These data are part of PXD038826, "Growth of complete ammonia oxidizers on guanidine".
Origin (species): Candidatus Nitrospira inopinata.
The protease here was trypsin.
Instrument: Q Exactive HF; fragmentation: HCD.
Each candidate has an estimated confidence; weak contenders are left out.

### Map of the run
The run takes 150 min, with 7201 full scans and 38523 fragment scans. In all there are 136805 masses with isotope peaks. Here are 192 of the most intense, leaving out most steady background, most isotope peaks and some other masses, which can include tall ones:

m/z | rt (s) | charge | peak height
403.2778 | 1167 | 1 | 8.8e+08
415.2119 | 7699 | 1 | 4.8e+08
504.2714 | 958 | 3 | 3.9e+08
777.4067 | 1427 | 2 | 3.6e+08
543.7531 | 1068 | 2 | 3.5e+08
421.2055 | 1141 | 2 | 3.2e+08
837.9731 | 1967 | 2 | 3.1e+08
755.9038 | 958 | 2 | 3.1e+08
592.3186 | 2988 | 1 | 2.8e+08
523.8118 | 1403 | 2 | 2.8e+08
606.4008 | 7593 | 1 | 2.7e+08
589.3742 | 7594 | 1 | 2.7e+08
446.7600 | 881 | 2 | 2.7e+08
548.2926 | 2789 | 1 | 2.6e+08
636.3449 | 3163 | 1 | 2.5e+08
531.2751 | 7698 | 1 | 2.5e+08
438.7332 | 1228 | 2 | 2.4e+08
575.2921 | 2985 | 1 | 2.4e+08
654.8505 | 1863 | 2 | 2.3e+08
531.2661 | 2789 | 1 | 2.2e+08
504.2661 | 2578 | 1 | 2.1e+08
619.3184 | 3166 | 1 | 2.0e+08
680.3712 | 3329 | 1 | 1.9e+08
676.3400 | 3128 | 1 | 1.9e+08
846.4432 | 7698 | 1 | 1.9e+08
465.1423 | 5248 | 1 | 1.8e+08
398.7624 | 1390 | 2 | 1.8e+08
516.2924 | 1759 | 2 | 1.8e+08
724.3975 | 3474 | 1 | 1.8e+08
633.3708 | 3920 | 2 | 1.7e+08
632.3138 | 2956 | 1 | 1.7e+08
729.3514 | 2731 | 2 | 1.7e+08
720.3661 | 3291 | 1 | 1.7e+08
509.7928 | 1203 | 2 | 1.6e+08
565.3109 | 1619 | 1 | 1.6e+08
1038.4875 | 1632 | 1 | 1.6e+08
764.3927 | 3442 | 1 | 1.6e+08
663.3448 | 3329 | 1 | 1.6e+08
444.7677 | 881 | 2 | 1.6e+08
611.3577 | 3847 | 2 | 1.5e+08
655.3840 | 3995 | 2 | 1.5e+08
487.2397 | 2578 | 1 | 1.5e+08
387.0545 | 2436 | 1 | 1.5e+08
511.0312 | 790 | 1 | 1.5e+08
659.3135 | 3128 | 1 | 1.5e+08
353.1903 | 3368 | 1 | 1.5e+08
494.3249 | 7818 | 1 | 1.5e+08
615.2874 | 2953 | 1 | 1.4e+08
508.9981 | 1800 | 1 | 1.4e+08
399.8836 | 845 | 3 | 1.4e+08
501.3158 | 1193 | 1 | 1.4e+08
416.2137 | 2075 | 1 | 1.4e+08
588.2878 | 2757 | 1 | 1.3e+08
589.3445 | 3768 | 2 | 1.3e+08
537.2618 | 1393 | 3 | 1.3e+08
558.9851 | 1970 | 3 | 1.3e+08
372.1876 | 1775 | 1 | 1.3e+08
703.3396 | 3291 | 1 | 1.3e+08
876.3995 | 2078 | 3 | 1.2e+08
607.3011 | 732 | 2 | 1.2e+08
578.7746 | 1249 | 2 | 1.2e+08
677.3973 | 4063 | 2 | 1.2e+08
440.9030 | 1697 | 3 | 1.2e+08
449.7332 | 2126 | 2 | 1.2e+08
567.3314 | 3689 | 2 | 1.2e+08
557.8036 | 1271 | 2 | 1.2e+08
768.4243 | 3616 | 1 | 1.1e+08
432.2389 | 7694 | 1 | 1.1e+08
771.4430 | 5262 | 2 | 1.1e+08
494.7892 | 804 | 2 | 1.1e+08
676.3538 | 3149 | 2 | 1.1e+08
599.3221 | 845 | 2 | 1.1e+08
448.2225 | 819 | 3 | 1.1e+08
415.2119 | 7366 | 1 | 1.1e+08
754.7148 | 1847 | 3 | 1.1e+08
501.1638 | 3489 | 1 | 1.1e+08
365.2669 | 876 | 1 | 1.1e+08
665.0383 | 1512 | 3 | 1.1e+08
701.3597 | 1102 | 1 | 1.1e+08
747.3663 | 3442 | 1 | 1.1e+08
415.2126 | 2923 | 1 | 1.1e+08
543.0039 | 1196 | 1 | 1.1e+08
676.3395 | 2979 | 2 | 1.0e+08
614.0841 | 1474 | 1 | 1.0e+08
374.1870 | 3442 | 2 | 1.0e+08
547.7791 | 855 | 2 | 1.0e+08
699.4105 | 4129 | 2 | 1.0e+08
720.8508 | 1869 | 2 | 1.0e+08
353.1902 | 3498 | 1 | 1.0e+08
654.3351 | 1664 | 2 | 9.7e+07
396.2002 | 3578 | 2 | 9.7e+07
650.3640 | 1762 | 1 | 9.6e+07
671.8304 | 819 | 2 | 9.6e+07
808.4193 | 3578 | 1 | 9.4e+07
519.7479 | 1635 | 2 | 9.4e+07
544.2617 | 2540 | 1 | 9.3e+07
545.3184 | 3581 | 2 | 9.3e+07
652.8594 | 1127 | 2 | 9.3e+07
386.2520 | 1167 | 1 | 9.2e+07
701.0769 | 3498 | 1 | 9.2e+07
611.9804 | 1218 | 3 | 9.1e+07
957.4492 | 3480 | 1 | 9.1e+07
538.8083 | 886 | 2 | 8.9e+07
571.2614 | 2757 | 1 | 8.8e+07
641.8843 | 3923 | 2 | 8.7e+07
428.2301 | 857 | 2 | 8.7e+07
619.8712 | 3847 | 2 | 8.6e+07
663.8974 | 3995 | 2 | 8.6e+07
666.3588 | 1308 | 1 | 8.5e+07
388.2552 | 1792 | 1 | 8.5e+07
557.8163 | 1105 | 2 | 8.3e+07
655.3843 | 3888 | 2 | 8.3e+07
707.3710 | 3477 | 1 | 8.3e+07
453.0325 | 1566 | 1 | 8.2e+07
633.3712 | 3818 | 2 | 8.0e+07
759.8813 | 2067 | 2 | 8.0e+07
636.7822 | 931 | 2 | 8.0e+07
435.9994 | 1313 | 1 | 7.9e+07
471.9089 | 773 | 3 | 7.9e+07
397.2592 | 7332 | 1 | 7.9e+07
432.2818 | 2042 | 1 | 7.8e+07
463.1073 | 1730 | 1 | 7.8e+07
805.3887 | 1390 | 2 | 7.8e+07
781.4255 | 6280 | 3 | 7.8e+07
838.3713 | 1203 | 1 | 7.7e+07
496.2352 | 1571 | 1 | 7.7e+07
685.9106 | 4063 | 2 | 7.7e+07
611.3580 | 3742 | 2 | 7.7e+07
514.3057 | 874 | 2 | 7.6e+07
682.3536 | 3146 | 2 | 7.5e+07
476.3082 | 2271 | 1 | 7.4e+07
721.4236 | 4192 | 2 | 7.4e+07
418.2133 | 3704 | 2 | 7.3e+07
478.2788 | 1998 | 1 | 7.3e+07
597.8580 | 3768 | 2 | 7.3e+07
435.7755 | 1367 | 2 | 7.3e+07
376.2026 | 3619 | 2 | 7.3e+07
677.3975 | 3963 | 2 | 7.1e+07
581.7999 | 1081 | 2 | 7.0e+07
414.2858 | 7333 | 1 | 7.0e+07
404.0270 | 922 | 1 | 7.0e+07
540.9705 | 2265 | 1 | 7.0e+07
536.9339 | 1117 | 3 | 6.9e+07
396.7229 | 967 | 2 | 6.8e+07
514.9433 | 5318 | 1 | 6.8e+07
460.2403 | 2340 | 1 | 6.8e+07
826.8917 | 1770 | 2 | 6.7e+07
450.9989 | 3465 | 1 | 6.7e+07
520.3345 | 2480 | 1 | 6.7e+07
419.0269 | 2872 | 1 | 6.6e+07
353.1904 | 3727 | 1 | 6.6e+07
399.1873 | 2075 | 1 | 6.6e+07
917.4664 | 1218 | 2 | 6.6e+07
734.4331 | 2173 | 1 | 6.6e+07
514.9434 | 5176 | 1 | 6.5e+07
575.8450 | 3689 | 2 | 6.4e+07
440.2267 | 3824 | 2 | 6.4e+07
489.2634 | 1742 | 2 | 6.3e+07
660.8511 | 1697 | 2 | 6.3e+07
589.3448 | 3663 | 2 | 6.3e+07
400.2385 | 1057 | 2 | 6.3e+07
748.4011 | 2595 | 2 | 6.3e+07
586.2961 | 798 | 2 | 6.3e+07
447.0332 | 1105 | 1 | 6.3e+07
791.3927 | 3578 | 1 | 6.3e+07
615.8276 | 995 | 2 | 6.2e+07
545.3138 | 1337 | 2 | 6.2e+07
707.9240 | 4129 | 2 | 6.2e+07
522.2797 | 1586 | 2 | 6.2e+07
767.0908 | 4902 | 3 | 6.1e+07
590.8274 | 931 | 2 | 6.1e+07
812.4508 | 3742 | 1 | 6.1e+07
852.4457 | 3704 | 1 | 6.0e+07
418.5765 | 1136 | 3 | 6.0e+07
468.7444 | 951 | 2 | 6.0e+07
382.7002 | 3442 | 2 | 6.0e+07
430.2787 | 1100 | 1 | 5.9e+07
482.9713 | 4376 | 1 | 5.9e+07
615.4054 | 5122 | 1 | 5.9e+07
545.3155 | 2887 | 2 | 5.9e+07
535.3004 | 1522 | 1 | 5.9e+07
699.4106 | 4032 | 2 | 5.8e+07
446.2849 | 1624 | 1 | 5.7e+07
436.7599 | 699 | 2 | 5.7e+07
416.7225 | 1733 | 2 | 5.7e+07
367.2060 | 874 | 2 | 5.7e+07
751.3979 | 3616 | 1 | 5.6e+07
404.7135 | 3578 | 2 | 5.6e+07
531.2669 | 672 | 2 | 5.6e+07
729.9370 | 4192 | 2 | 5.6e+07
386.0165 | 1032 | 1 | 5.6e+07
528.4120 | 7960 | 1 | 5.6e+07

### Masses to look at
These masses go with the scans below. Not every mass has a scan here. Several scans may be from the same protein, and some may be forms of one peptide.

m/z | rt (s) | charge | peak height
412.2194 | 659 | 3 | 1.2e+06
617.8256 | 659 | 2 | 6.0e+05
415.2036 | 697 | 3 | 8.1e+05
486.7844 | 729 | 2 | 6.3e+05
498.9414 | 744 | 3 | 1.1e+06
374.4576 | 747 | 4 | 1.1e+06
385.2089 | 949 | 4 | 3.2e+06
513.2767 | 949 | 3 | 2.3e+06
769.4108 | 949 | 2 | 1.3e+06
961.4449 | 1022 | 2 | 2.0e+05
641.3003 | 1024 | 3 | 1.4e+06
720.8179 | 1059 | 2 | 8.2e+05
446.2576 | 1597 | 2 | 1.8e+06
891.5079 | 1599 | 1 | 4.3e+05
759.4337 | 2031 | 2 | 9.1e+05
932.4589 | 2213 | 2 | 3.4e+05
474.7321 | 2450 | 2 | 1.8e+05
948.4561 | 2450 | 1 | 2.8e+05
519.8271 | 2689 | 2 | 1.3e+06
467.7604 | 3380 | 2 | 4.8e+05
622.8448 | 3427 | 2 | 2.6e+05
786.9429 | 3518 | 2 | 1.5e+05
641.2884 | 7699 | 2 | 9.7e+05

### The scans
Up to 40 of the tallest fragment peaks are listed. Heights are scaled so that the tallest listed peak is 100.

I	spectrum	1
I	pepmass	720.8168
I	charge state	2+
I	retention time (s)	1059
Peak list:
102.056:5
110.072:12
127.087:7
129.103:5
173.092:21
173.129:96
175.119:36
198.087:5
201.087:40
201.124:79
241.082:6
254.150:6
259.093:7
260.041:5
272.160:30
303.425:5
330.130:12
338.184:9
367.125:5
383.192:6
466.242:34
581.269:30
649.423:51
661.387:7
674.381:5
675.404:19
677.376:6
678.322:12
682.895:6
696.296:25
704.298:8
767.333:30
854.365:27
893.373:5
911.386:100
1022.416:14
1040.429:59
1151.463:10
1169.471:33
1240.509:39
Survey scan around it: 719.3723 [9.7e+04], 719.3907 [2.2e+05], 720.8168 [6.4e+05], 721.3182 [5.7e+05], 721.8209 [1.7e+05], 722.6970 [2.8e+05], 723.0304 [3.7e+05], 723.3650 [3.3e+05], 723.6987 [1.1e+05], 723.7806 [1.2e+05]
Labelled peaks: 102.056 [E immonium], 173.092 [int AE-CO], 173.129 [a2], 175.119 [y1], 201.087 [int AE], 201.124 [b2], 241.082 [int EE-H2O], 254.150 [b3-H2O], 259.093 [int EE], 272.160 [b3], 330.130 [int AEE], 338.184 [y2], 383.192 [b4-H2O], 466.242 [y3], 581.269 [y4], 696.296 [y5], 767.333 [y6], 854.365 [y7], 893.373 [y8-H2O], 911.386 [y8], 1022.416 [y9-H2O], 1040.429 [y9], 1151.463 [y10-H2O], 1169.471 [y10], 1240.509 [y11]
Interpretation: SLAEEGSADDQYR, secure
Protein: Beta-lactamase (NITINOP_2591, A0A0S4KYM3, Candidatus Nitrospira)

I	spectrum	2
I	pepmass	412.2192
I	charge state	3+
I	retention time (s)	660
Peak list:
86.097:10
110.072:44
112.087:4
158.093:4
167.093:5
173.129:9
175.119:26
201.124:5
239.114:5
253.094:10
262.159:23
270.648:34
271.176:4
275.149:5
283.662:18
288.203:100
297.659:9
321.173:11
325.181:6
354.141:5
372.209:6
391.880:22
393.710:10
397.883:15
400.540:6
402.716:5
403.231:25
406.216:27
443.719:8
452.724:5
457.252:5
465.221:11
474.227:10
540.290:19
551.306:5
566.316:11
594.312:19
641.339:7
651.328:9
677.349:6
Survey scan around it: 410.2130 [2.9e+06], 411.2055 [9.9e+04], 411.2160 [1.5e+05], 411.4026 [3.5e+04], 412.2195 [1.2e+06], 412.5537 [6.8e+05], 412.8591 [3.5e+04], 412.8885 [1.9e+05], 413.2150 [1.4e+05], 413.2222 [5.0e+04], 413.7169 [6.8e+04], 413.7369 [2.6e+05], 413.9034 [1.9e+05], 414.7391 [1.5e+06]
Labelled peaks: 86.097 [L/I immonium], 110.072 [H immonium], 112.087 [R-NH3 immonium], 158.093 [y1-NH3], 175.119 [y1], 239.114 [int HT], 253.094 [int HD], 270.648 [y4 2+], 271.176 [y2-NH3], 288.203 [y2], 297.659 [b5 2+], 321.173 [y5 2+], 354.141 [int THD], 403.231 [y3], 406.216 [p-H2O 3+], 457.252 [b4], 465.221 [b8-H2O 2+], 474.227 [b8 2+], 540.290 [y4], 566.316 [a5], 594.312 [b5], 641.339 [y5], 677.349 [b6-H2O]
Interpretation: (+43.01)-SLRGHTHDIR, probable
Protein: Uncharacterized protein (NITINOP_3307, A0A0S4KV49, Candidatus Nitrospira)

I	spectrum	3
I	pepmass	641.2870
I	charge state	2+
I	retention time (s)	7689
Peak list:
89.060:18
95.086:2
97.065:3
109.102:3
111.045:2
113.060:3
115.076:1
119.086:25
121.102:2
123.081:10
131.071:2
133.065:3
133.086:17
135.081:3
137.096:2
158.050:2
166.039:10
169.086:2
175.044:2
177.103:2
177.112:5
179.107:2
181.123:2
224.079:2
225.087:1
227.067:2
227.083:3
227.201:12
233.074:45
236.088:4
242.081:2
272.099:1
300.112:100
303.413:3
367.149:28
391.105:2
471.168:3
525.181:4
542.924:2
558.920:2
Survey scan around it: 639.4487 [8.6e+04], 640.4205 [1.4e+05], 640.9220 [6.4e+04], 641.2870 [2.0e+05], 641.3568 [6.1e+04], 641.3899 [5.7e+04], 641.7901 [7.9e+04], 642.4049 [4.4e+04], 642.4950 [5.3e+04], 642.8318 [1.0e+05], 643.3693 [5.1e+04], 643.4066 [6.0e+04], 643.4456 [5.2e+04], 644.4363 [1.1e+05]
Labelled peaks: no ion series assigned
Interpretation: unidentified

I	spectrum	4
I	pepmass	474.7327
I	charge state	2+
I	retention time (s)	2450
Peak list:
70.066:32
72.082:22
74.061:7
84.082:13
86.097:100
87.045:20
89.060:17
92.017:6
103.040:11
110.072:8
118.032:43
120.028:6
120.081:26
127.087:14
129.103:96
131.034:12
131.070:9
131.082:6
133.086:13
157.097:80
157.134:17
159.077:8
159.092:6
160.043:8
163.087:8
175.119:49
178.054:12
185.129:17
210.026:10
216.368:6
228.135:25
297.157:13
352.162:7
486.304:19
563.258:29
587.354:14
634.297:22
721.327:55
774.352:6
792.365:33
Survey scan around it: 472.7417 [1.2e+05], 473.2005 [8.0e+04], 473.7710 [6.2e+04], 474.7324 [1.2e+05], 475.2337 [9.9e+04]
Labelled peaks: 86.097 [L/I immonium], 129.103 [a1], 131.082 [int AS-CO], 157.097 [b1], 159.077 [int AS], 159.092 [W immonium], 175.119 [y1], 228.135 [b2], 297.157 [b3-H2O], 352.162 [y6-H2O 2+], 563.258 [y4], 634.297 [y5], 721.327 [y6], 792.365 [y7]
Interpretation: (+43.01)-LASASWDR, probable
Protein: Uncharacterized protein (NITINOP_3307, A0A0S4KV49, Candidatus Nitrospira)

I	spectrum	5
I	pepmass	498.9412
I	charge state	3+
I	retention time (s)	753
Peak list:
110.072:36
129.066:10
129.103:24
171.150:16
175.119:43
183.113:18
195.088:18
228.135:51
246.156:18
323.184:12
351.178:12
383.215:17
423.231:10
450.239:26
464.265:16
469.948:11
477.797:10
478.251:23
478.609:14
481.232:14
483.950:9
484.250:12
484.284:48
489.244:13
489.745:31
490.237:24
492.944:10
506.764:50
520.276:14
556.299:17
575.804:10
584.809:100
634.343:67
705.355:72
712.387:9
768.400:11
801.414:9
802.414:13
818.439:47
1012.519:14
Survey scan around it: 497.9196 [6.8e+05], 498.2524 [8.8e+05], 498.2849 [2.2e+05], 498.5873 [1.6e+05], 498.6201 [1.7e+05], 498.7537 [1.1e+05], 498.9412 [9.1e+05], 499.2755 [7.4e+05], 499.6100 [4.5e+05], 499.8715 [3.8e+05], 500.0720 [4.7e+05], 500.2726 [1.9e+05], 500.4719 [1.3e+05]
Labelled peaks: 110.072 [H immonium], 129.066 [b2], 175.119 [y1], 195.088 [int GH], 228.135 [b3], 246.156 [y2], 351.178 [int GVGH], 383.215 [y3], 423.231 [y12 3+], 478.251 [y8 2+], 506.764 [y9 2+], 520.276 [y4], 556.299 [y10 2+], 584.809 [y11 2+], 634.343 [y12 2+], 705.355 [y6], 712.387 [y14 2+], 801.414 [y7-NH3], 818.439 [y7], 1012.519 [y9]
Interpretation: AGVVGVGHLGQHHAR, secure
Protein: Putative Oxidoreductase, Gfo/Idh/MocA family (NITINOP_3131, A0A0S4KUN8, Candidatus Nitrospira)

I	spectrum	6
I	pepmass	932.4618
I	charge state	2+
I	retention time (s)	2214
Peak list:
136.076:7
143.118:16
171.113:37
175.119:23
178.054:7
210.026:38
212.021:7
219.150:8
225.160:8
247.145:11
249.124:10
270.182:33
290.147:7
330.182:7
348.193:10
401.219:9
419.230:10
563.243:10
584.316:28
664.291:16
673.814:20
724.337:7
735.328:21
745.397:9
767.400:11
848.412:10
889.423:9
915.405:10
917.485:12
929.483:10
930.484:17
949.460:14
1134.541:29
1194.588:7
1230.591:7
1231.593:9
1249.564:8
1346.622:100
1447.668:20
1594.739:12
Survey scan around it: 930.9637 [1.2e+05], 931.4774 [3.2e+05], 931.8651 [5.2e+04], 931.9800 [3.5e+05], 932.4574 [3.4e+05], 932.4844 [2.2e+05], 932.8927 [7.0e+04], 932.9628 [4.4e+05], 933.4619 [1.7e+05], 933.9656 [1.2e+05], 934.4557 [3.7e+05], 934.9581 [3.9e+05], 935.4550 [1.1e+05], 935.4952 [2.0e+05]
Labelled peaks: 143.118 [a2], 171.113 [b2], 175.119 [y1], 219.150 [int VF-CO], 247.145 [int VF], 249.124 [int FT], 270.182 [b3], 290.147 [y2], 330.182 [int VFT-H2O], 348.193 [int VFT], 563.243 [y5], 664.291 [y6], 673.814 [y13 2+], 724.337 [y14 2+], 735.328 [y7], 848.412 [y8], 949.460 [y9], 1134.541 [y11], 1249.564 [y12], 1346.622 [y13], 1447.668 [y14], 1594.739 [y15]
Interpretation: AVVFTPDGQTLATGSEDR, secure
Protein: Uncharacterized protein (NITINOP_3307, A0A0S4KV49, Candidatus Nitrospira)

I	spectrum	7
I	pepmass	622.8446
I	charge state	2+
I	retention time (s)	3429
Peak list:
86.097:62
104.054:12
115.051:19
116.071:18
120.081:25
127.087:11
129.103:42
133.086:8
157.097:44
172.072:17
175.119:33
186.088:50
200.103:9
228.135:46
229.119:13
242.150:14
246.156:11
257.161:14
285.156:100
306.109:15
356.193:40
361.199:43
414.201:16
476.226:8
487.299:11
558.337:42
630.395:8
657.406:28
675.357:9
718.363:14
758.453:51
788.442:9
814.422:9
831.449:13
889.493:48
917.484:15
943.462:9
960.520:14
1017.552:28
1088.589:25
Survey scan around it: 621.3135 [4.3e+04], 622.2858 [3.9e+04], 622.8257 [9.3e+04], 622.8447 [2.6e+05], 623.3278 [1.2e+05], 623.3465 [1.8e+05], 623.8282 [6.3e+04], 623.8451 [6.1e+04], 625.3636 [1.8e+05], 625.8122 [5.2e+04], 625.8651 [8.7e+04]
Labelled peaks: 86.097 [L/I immonium], 104.054 [M immonium], 129.103 [a1], 157.097 [b1], 175.119 [y1], 200.103 [int AQ], 228.135 [b2], 242.150 [int QI], 246.156 [y2], 257.161 [a3], 285.156 [b3], 356.193 [b4], 487.299 [y4], 558.337 [y5], 657.406 [y6], 758.453 [y7], 889.493 [y8], 1017.552 [y10], 1088.589 [y11]
Interpretation: (+43.01)-LAGAMTVAQIAR, probable
Protein: Beta-lactamase (NITINOP_2591, A0A0S4KYM3, Candidatus Nitrospira)

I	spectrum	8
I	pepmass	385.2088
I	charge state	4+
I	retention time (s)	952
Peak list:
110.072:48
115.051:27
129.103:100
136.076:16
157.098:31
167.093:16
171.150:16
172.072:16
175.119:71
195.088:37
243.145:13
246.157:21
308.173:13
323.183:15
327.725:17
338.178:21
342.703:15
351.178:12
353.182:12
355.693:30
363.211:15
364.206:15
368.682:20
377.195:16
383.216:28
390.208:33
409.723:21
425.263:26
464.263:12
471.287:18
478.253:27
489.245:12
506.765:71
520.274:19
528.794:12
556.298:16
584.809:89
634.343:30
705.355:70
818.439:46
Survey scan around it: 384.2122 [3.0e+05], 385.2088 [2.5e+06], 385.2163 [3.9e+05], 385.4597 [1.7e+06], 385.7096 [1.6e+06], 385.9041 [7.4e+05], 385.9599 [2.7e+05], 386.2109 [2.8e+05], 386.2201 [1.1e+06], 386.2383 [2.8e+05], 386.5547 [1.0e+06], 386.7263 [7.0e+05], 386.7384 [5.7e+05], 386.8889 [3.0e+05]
Relative to scan 5, the neutral mass is about 43.00 Da heavier. The peaks in common include scan 5's y4, y6, y7, y8 2+, y9 2+, y10 2+, y11 2+ and y12 2+. Moved by the same mass: scan 5's b2 to 172.072.
Labelled peaks: 110.072 [H immonium], 115.051 [b1], 129.103 [int GV-CO], 157.098 [int GV], 167.093 [int GH-CO], 172.072 [b2], 175.119 [y1], 195.088 [int GH], 243.145 [a3], 246.157 [y2], 308.173 [int GHL], 338.178 [y9 3+], 351.178 [int GVGH], 353.182 [y6 2+], 383.216 [y3], 390.208 [y11 3+], 409.723 [y7 2+], 478.253 [y8 2+], 506.765 [y9 2+], 520.274 [y4], 556.298 [y10 2+], 584.809 [y11 2+], 634.343 [y12 2+], 705.355 [y6], 818.439 [y7]
Interpretation: (+43.01)-AGVVGVGHLGQHHAR, probable
Protein: Putative Oxidoreductase, Gfo/Idh/MocA family (NITINOP_3131, A0A0S4KUN8, Candidatus Nitrospira)

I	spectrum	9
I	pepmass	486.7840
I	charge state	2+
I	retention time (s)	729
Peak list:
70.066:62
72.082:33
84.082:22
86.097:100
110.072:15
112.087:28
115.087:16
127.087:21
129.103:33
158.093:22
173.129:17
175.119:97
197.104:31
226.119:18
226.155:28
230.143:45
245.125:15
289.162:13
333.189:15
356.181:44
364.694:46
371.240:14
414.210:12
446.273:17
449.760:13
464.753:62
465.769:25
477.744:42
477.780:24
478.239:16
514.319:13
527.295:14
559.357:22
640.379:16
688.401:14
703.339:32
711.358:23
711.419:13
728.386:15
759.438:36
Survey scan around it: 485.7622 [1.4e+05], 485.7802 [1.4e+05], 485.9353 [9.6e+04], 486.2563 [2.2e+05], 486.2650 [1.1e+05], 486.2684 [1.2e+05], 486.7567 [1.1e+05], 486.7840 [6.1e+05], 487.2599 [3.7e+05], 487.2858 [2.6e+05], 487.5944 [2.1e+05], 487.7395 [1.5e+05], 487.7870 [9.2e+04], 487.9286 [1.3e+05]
Labelled peaks: 86.097 [L/I immonium], 112.087 [R-NH3 immonium], 158.093 [y1-NH3], 175.119 [y1], 197.104 [b2-NH3], 245.125 [y2-NH3], 333.189 [y3], 414.210 [b4], 446.273 [y4], 449.760 [y8-NH3 2+], 477.780 [p-H2O 2+], 527.295 [b5], 559.357 [y5], 640.379 [b6], 688.401 [y6], 711.419 [b7], 759.438 [y7]
Interpretation: GRAELIASR, secure
Protein: Putative Oxidoreductase, Gfo/Idh/MocA family (NITINOP_3131, A0A0S4KUN8, Candidatus Nitrospira)

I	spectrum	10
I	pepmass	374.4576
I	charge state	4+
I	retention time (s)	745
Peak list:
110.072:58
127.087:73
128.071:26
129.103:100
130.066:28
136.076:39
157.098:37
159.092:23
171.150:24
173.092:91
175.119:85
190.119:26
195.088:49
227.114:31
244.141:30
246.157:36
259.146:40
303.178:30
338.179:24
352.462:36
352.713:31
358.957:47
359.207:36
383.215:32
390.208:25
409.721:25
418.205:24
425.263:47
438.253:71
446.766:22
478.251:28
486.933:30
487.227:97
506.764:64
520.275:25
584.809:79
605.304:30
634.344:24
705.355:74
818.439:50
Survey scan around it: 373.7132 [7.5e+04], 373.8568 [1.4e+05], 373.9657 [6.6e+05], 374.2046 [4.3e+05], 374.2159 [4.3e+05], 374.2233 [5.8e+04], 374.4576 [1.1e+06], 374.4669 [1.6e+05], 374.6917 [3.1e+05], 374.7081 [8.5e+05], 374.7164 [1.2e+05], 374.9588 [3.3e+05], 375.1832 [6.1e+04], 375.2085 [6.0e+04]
Same neutral mass as scan 5, in a different charge state and at about the same time. Shared peaks include that scan's y3, y4, y6, y7, y8 2+, y9 2+, y11 2+ and y12 2+.
Labelled peaks: 110.072 [H immonium], 175.119 [y1], 246.157 [y2], 338.179 [y9 3+], 383.215 [y3], 390.208 [y11 3+], 409.721 [y7 2+], 478.251 [y8 2+], 506.764 [y9 2+], 520.275 [y4], 584.809 [y11 2+], 634.344 [y12 2+], 705.355 [y6], 818.439 [y7]
Interpretation: AGVVGVGHLGQHHAR, secure
Protein: Putative Oxidoreductase, Gfo/Idh/MocA family (NITINOP_3131, A0A0S4KUN8, Candidatus Nitrospira)

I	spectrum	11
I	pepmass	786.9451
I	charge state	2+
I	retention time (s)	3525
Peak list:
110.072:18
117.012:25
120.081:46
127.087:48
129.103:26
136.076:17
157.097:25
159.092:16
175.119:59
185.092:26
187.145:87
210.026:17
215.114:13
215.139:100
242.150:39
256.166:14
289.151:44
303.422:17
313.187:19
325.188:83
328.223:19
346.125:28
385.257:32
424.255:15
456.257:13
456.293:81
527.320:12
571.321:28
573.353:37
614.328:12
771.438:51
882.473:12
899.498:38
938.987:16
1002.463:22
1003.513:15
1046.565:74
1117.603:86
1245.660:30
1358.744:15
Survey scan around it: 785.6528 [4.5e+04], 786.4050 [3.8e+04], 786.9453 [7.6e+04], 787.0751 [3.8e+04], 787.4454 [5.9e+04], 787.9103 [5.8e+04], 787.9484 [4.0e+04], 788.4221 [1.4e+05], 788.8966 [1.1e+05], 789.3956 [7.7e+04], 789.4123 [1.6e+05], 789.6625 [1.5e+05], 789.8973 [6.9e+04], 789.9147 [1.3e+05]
Labelled peaks: 120.081 [F immonium], 175.119 [y1], 187.145 [a2], 215.139 [b2], 242.150 [int LQ], 313.187 [int LQA], 328.223 [b3], 385.257 [y3], 456.293 [y4], 527.320 [b5], 571.321 [y5], 614.328 [y11-H2O 2+], 771.438 [y7], 882.473 [y8-NH3], 899.498 [y8], 1046.565 [y9], 1245.660 [y11], 1358.744 [y12]
Interpretation: TLLQAFQSIDAPLR, secure
Protein: Glycosyltransferase-like protein (NITINOP_2431, A0A0S4KY28, Candidatus Nitrospira)

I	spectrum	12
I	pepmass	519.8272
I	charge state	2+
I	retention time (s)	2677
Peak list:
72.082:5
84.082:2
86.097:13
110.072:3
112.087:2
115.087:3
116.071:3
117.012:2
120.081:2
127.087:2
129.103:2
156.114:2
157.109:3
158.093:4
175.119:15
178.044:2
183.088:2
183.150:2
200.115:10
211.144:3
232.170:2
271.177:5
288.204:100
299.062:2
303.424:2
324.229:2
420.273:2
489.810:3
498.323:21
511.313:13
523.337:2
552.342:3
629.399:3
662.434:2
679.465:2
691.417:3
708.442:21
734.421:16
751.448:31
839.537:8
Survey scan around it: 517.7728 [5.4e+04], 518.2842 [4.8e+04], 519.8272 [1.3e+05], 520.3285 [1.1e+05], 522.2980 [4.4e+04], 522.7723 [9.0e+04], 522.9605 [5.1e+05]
Labelled peaks: 86.097 [L/I immonium], 112.087 [R-NH3 immonium], 157.109 [y1-H2O], 158.093 [y1-NH3], 175.119 [y1], 183.150 [int PL-CO], 200.115 [b1], 211.144 [int PL], 271.177 [y2-NH3], 288.204 [y2], 324.229 [int PLL], 420.273 [y7 2+], 511.313 [p-NH3 2+], 523.337 [b4], 552.342 [int PLLLD], 629.399 [y5], 734.421 [b6-NH3], 751.448 [b6], 839.537 [y7]
Interpretation: (+43.01)-RPLLLDLR, probable
Protein: UDP-glucose 6-dehydrogenase (rkpK, A0A0S4KP99, Candidatus Nitrospira)

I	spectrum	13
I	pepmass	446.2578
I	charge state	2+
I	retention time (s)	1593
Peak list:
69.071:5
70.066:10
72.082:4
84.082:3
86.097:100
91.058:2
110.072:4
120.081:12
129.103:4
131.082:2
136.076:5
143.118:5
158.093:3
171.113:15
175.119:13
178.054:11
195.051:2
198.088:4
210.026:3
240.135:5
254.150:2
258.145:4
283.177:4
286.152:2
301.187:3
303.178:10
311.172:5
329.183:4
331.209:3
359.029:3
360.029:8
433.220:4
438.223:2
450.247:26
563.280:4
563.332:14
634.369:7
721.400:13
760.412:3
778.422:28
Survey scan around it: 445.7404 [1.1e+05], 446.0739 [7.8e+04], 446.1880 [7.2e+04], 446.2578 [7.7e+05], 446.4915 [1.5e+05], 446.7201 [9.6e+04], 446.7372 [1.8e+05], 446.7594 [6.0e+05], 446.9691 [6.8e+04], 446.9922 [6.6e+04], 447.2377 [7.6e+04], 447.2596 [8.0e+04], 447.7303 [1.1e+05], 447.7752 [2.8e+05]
Labelled peaks: 86.097 [L/I immonium], 120.081 [F immonium], 143.118 [a2], 158.093 [y1-NH3], 171.113 [b2], 175.119 [y1], 240.135 [b3-H2O], 258.145 [b3], 286.152 [y3-NH3], 301.187 [a4], 303.178 [y3], 311.172 [b4-H2O], 329.183 [b4], 433.220 [y4-NH3], 450.247 [y4], 563.332 [y5], 634.369 [y6], 721.400 [y7], 760.412 [y8-H2O], 778.422 [y8]
Interpretation: IGSAIFGAR, secure
Protein: Pyridoxal phosphate homeostasis protein (yggS, A0A0S4KPP0, Candidatus Nitrospira)

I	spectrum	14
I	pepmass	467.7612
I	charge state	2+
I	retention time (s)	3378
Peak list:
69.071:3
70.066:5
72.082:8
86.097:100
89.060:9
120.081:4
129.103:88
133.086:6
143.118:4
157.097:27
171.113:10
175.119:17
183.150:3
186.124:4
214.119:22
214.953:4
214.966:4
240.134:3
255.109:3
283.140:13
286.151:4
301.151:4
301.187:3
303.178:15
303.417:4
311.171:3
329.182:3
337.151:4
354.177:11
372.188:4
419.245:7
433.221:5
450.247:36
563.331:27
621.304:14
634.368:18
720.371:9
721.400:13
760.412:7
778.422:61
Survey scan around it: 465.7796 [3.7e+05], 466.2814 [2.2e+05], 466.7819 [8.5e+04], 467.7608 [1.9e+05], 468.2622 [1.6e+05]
Compared with scan 13, this peptide measures about 43.01 Da heavier. Shared peaks include scan 13's y1, y3, y4, y5, y6, y7 and y8. Moved by the same mass: scan 13's b2 to 214.119, b3 to 301.151, b4 to 372.188.
Labelled peaks: 86.097 [L/I immonium], 120.081 [F immonium], 129.103 [a1], 157.097 [b1], 175.119 [y1], 186.124 [a2], 214.119 [b2], 283.140 [b3-H2O], 286.151 [y3-NH3], 301.151 [b3], 303.178 [y3], 329.182 [int GSAI], 354.177 [b4-H2O], 372.188 [b4], 433.221 [y4-NH3], 450.247 [y4], 563.331 [y5], 634.368 [y6], 721.400 [y7], 778.422 [y8]
Interpretation: (+43.01)-IGSAIFGAR, probable
Protein: Pyridoxal phosphate homeostasis protein (yggS, A0A0S4KPP0, Candidatus Nitrospira)

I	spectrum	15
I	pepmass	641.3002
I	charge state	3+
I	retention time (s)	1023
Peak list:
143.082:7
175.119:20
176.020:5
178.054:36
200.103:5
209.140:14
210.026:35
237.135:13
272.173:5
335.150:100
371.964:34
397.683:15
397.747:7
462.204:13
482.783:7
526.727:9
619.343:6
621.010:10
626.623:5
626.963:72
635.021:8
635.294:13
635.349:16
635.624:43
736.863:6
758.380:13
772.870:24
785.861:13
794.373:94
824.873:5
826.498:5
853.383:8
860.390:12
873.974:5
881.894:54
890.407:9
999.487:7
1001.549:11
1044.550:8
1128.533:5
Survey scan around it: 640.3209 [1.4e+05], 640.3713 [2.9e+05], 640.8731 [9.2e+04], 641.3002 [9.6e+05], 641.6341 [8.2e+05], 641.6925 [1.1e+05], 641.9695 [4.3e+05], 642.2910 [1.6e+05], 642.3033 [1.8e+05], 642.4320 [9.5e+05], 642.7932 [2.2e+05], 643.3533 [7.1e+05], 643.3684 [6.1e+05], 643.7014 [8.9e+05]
Labelled peaks: 143.082 [b1], 175.119 [y1], 200.103 [b2], 335.150 [y2], 397.683 [y6 2+], 462.204 [y7 2+], 526.727 [y8 2+], 635.294 [p-H2O 3+], 635.624 [p-NH3 3+], 736.863 [b14 2+], 785.861 [b15-NH3 2+], 824.873 [y14-NH3 2+], 853.383 [y15-NH3 2+], 881.894 [y16-NH3 2+], 890.407 [y16 2+], 999.487 [b10], 1128.533 [b11]
Interpretation: (+43.01)-VGGGGLRTEEETSRDC(+57.02)R, probable
Protein: Glycosyltransferase-like protein (NITINOP_2431, A0A0S4KY28, Candidatus Nitrospira)

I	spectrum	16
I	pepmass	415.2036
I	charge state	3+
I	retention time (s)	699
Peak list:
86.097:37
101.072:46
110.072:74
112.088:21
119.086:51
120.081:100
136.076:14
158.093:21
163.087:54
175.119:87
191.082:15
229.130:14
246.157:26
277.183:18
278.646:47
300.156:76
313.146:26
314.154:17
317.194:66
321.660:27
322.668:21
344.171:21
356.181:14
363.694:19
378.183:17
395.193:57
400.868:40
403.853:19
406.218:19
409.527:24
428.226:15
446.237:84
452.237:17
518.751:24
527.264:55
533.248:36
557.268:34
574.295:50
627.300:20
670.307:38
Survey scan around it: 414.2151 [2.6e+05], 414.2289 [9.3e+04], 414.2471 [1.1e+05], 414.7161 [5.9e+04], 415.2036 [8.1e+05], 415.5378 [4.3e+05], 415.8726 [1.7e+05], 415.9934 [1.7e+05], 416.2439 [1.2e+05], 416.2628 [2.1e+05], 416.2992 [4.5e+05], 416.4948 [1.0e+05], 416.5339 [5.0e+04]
Labelled peaks: 101.072 [Q immonium], 110.072 [H immonium], 112.088 [R-NH3 immonium], 120.081 [F immonium], 158.093 [y1-NH3], 163.087 [a1], 175.119 [y1], 191.082 [b1], 229.130 [y2-NH3], 246.157 [y2], 278.646 [y5-H2O 2+], 317.194 [y3], 356.181 [y6 2+], 409.527 [p-NH3 3+], 428.226 [y4-H2O], 446.237 [y4], 518.751 [y9-NH3 2+], 527.264 [y9 2+], 533.248 [b4], 557.268 [y5-NH3], 574.295 [y5], 670.307 [b5]
Interpretation: (+43.01)-FARDHQEAAR, probable
Protein: Beta-lactamase (NITINOP_2591, A0A0S4KYM3, Candidatus Nitrospira)

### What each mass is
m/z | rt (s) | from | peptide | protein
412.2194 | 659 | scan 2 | (+43.01)-SLRGHTHDIR | Uncharacterized protein (A0A0S4KV49)
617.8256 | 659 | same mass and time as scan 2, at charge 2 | (+43.01)-SLRGHTHDIR | Uncharacterized protein (A0A0S4KV49)
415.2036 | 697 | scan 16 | (+43.01)-FARDHQEAAR | Beta-lactamase (A0A0S4KYM3)
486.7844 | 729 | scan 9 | GRAELIASR | Putative Oxidoreductase, Gfo/Idh/MocA family (A0A0S4KUN8)
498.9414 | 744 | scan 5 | AGVVGVGHLGQHHAR | Putative Oxidoreductase, Gfo/Idh/MocA family (A0A0S4KUN8)
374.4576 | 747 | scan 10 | AGVVGVGHLGQHHAR | Putative Oxidoreductase, Gfo/Idh/MocA family (A0A0S4KUN8)
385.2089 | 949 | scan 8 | (+43.01)-AGVVGVGHLGQHHAR | Putative Oxidoreductase, Gfo/Idh/MocA family (A0A0S4KUN8)
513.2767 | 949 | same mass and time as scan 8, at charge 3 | (+43.01)-AGVVGVGHLGQHHAR | Putative Oxidoreductase, Gfo/Idh/MocA family (A0A0S4KUN8)
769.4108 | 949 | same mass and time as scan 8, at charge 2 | (+43.01)-AGVVGVGHLGQHHAR | Putative Oxidoreductase, Gfo/Idh/MocA family (A0A0S4KUN8)
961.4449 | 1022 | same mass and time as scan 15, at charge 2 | (+43.01)-VGGGGLRTEEETSRDC(+57.02)R | Glycosyltransferase-like protein (A0A0S4KY28)
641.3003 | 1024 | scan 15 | (+43.01)-VGGGGLRTEEETSRDC(+57.02)R | Glycosyltransferase-like protein (A0A0S4KY28)
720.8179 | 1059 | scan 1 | SLAEEGSADDQYR | Beta-lactamase (A0A0S4KYM3)
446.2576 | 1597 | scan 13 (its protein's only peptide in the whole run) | IGSAIFGAR | yggS (rests on one peptide)
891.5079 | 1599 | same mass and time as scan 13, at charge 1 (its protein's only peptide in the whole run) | IGSAIFGAR | yggS (rests on one peptide)
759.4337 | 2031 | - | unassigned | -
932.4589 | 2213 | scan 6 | AVVFTPDGQTLATGSEDR | Uncharacterized protein (A0A0S4KV49)
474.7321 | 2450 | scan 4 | (+43.01)-LASASWDR | Uncharacterized protein (A0A0S4KV49)
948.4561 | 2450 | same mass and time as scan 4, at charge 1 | (+43.01)-LASASWDR | Uncharacterized protein (A0A0S4KV49)
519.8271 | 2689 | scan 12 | (+43.01)-RPLLLDLR | rkpK
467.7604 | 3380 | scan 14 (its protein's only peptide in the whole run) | (+43.01)-IGSAIFGAR | yggS (rests on one peptide)
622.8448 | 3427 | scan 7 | (+43.01)-LAGAMTVAQIAR | Beta-lactamase (A0A0S4KYM3)
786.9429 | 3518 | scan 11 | TLLQAFQSIDAPLR | Glycosyltransferase-like protein (A0A0S4KY28)
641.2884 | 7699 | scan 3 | unassigned | -

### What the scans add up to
- Scans 1, 7 and 16: 3 peptides of Beta-lactamase (NITINOP_2591, A0A0S4KYM3, Candidatus Nitrospira). These scans cover residues 42-54, 62-71 and 163-174 of its 191 residues.
- Scans 2, 4 and 6: 3 peptides of Uncharacterized protein (NITINOP_3307, A0A0S4KV49, Candidatus Nitrospira). These scans cover residues 84-111 and 346-353 of its 366 residues.
- Scans 5, 8, 9 and 10: 2 peptides of Putative Oxidoreductase, Gfo/Idh/MocA family (NITINOP_3131, A0A0S4KUN8, Candidatus Nitrospira). These scans cover residues 6-20 and 39-47 of its 334 residues.
- Scans 11 and 15: 2 peptides of Glycosyltransferase-like protein (NITINOP_2431, A0A0S4KY28, Candidatus Nitrospira). These scans cover residues 2-18 and 203-216 of its 355 residues.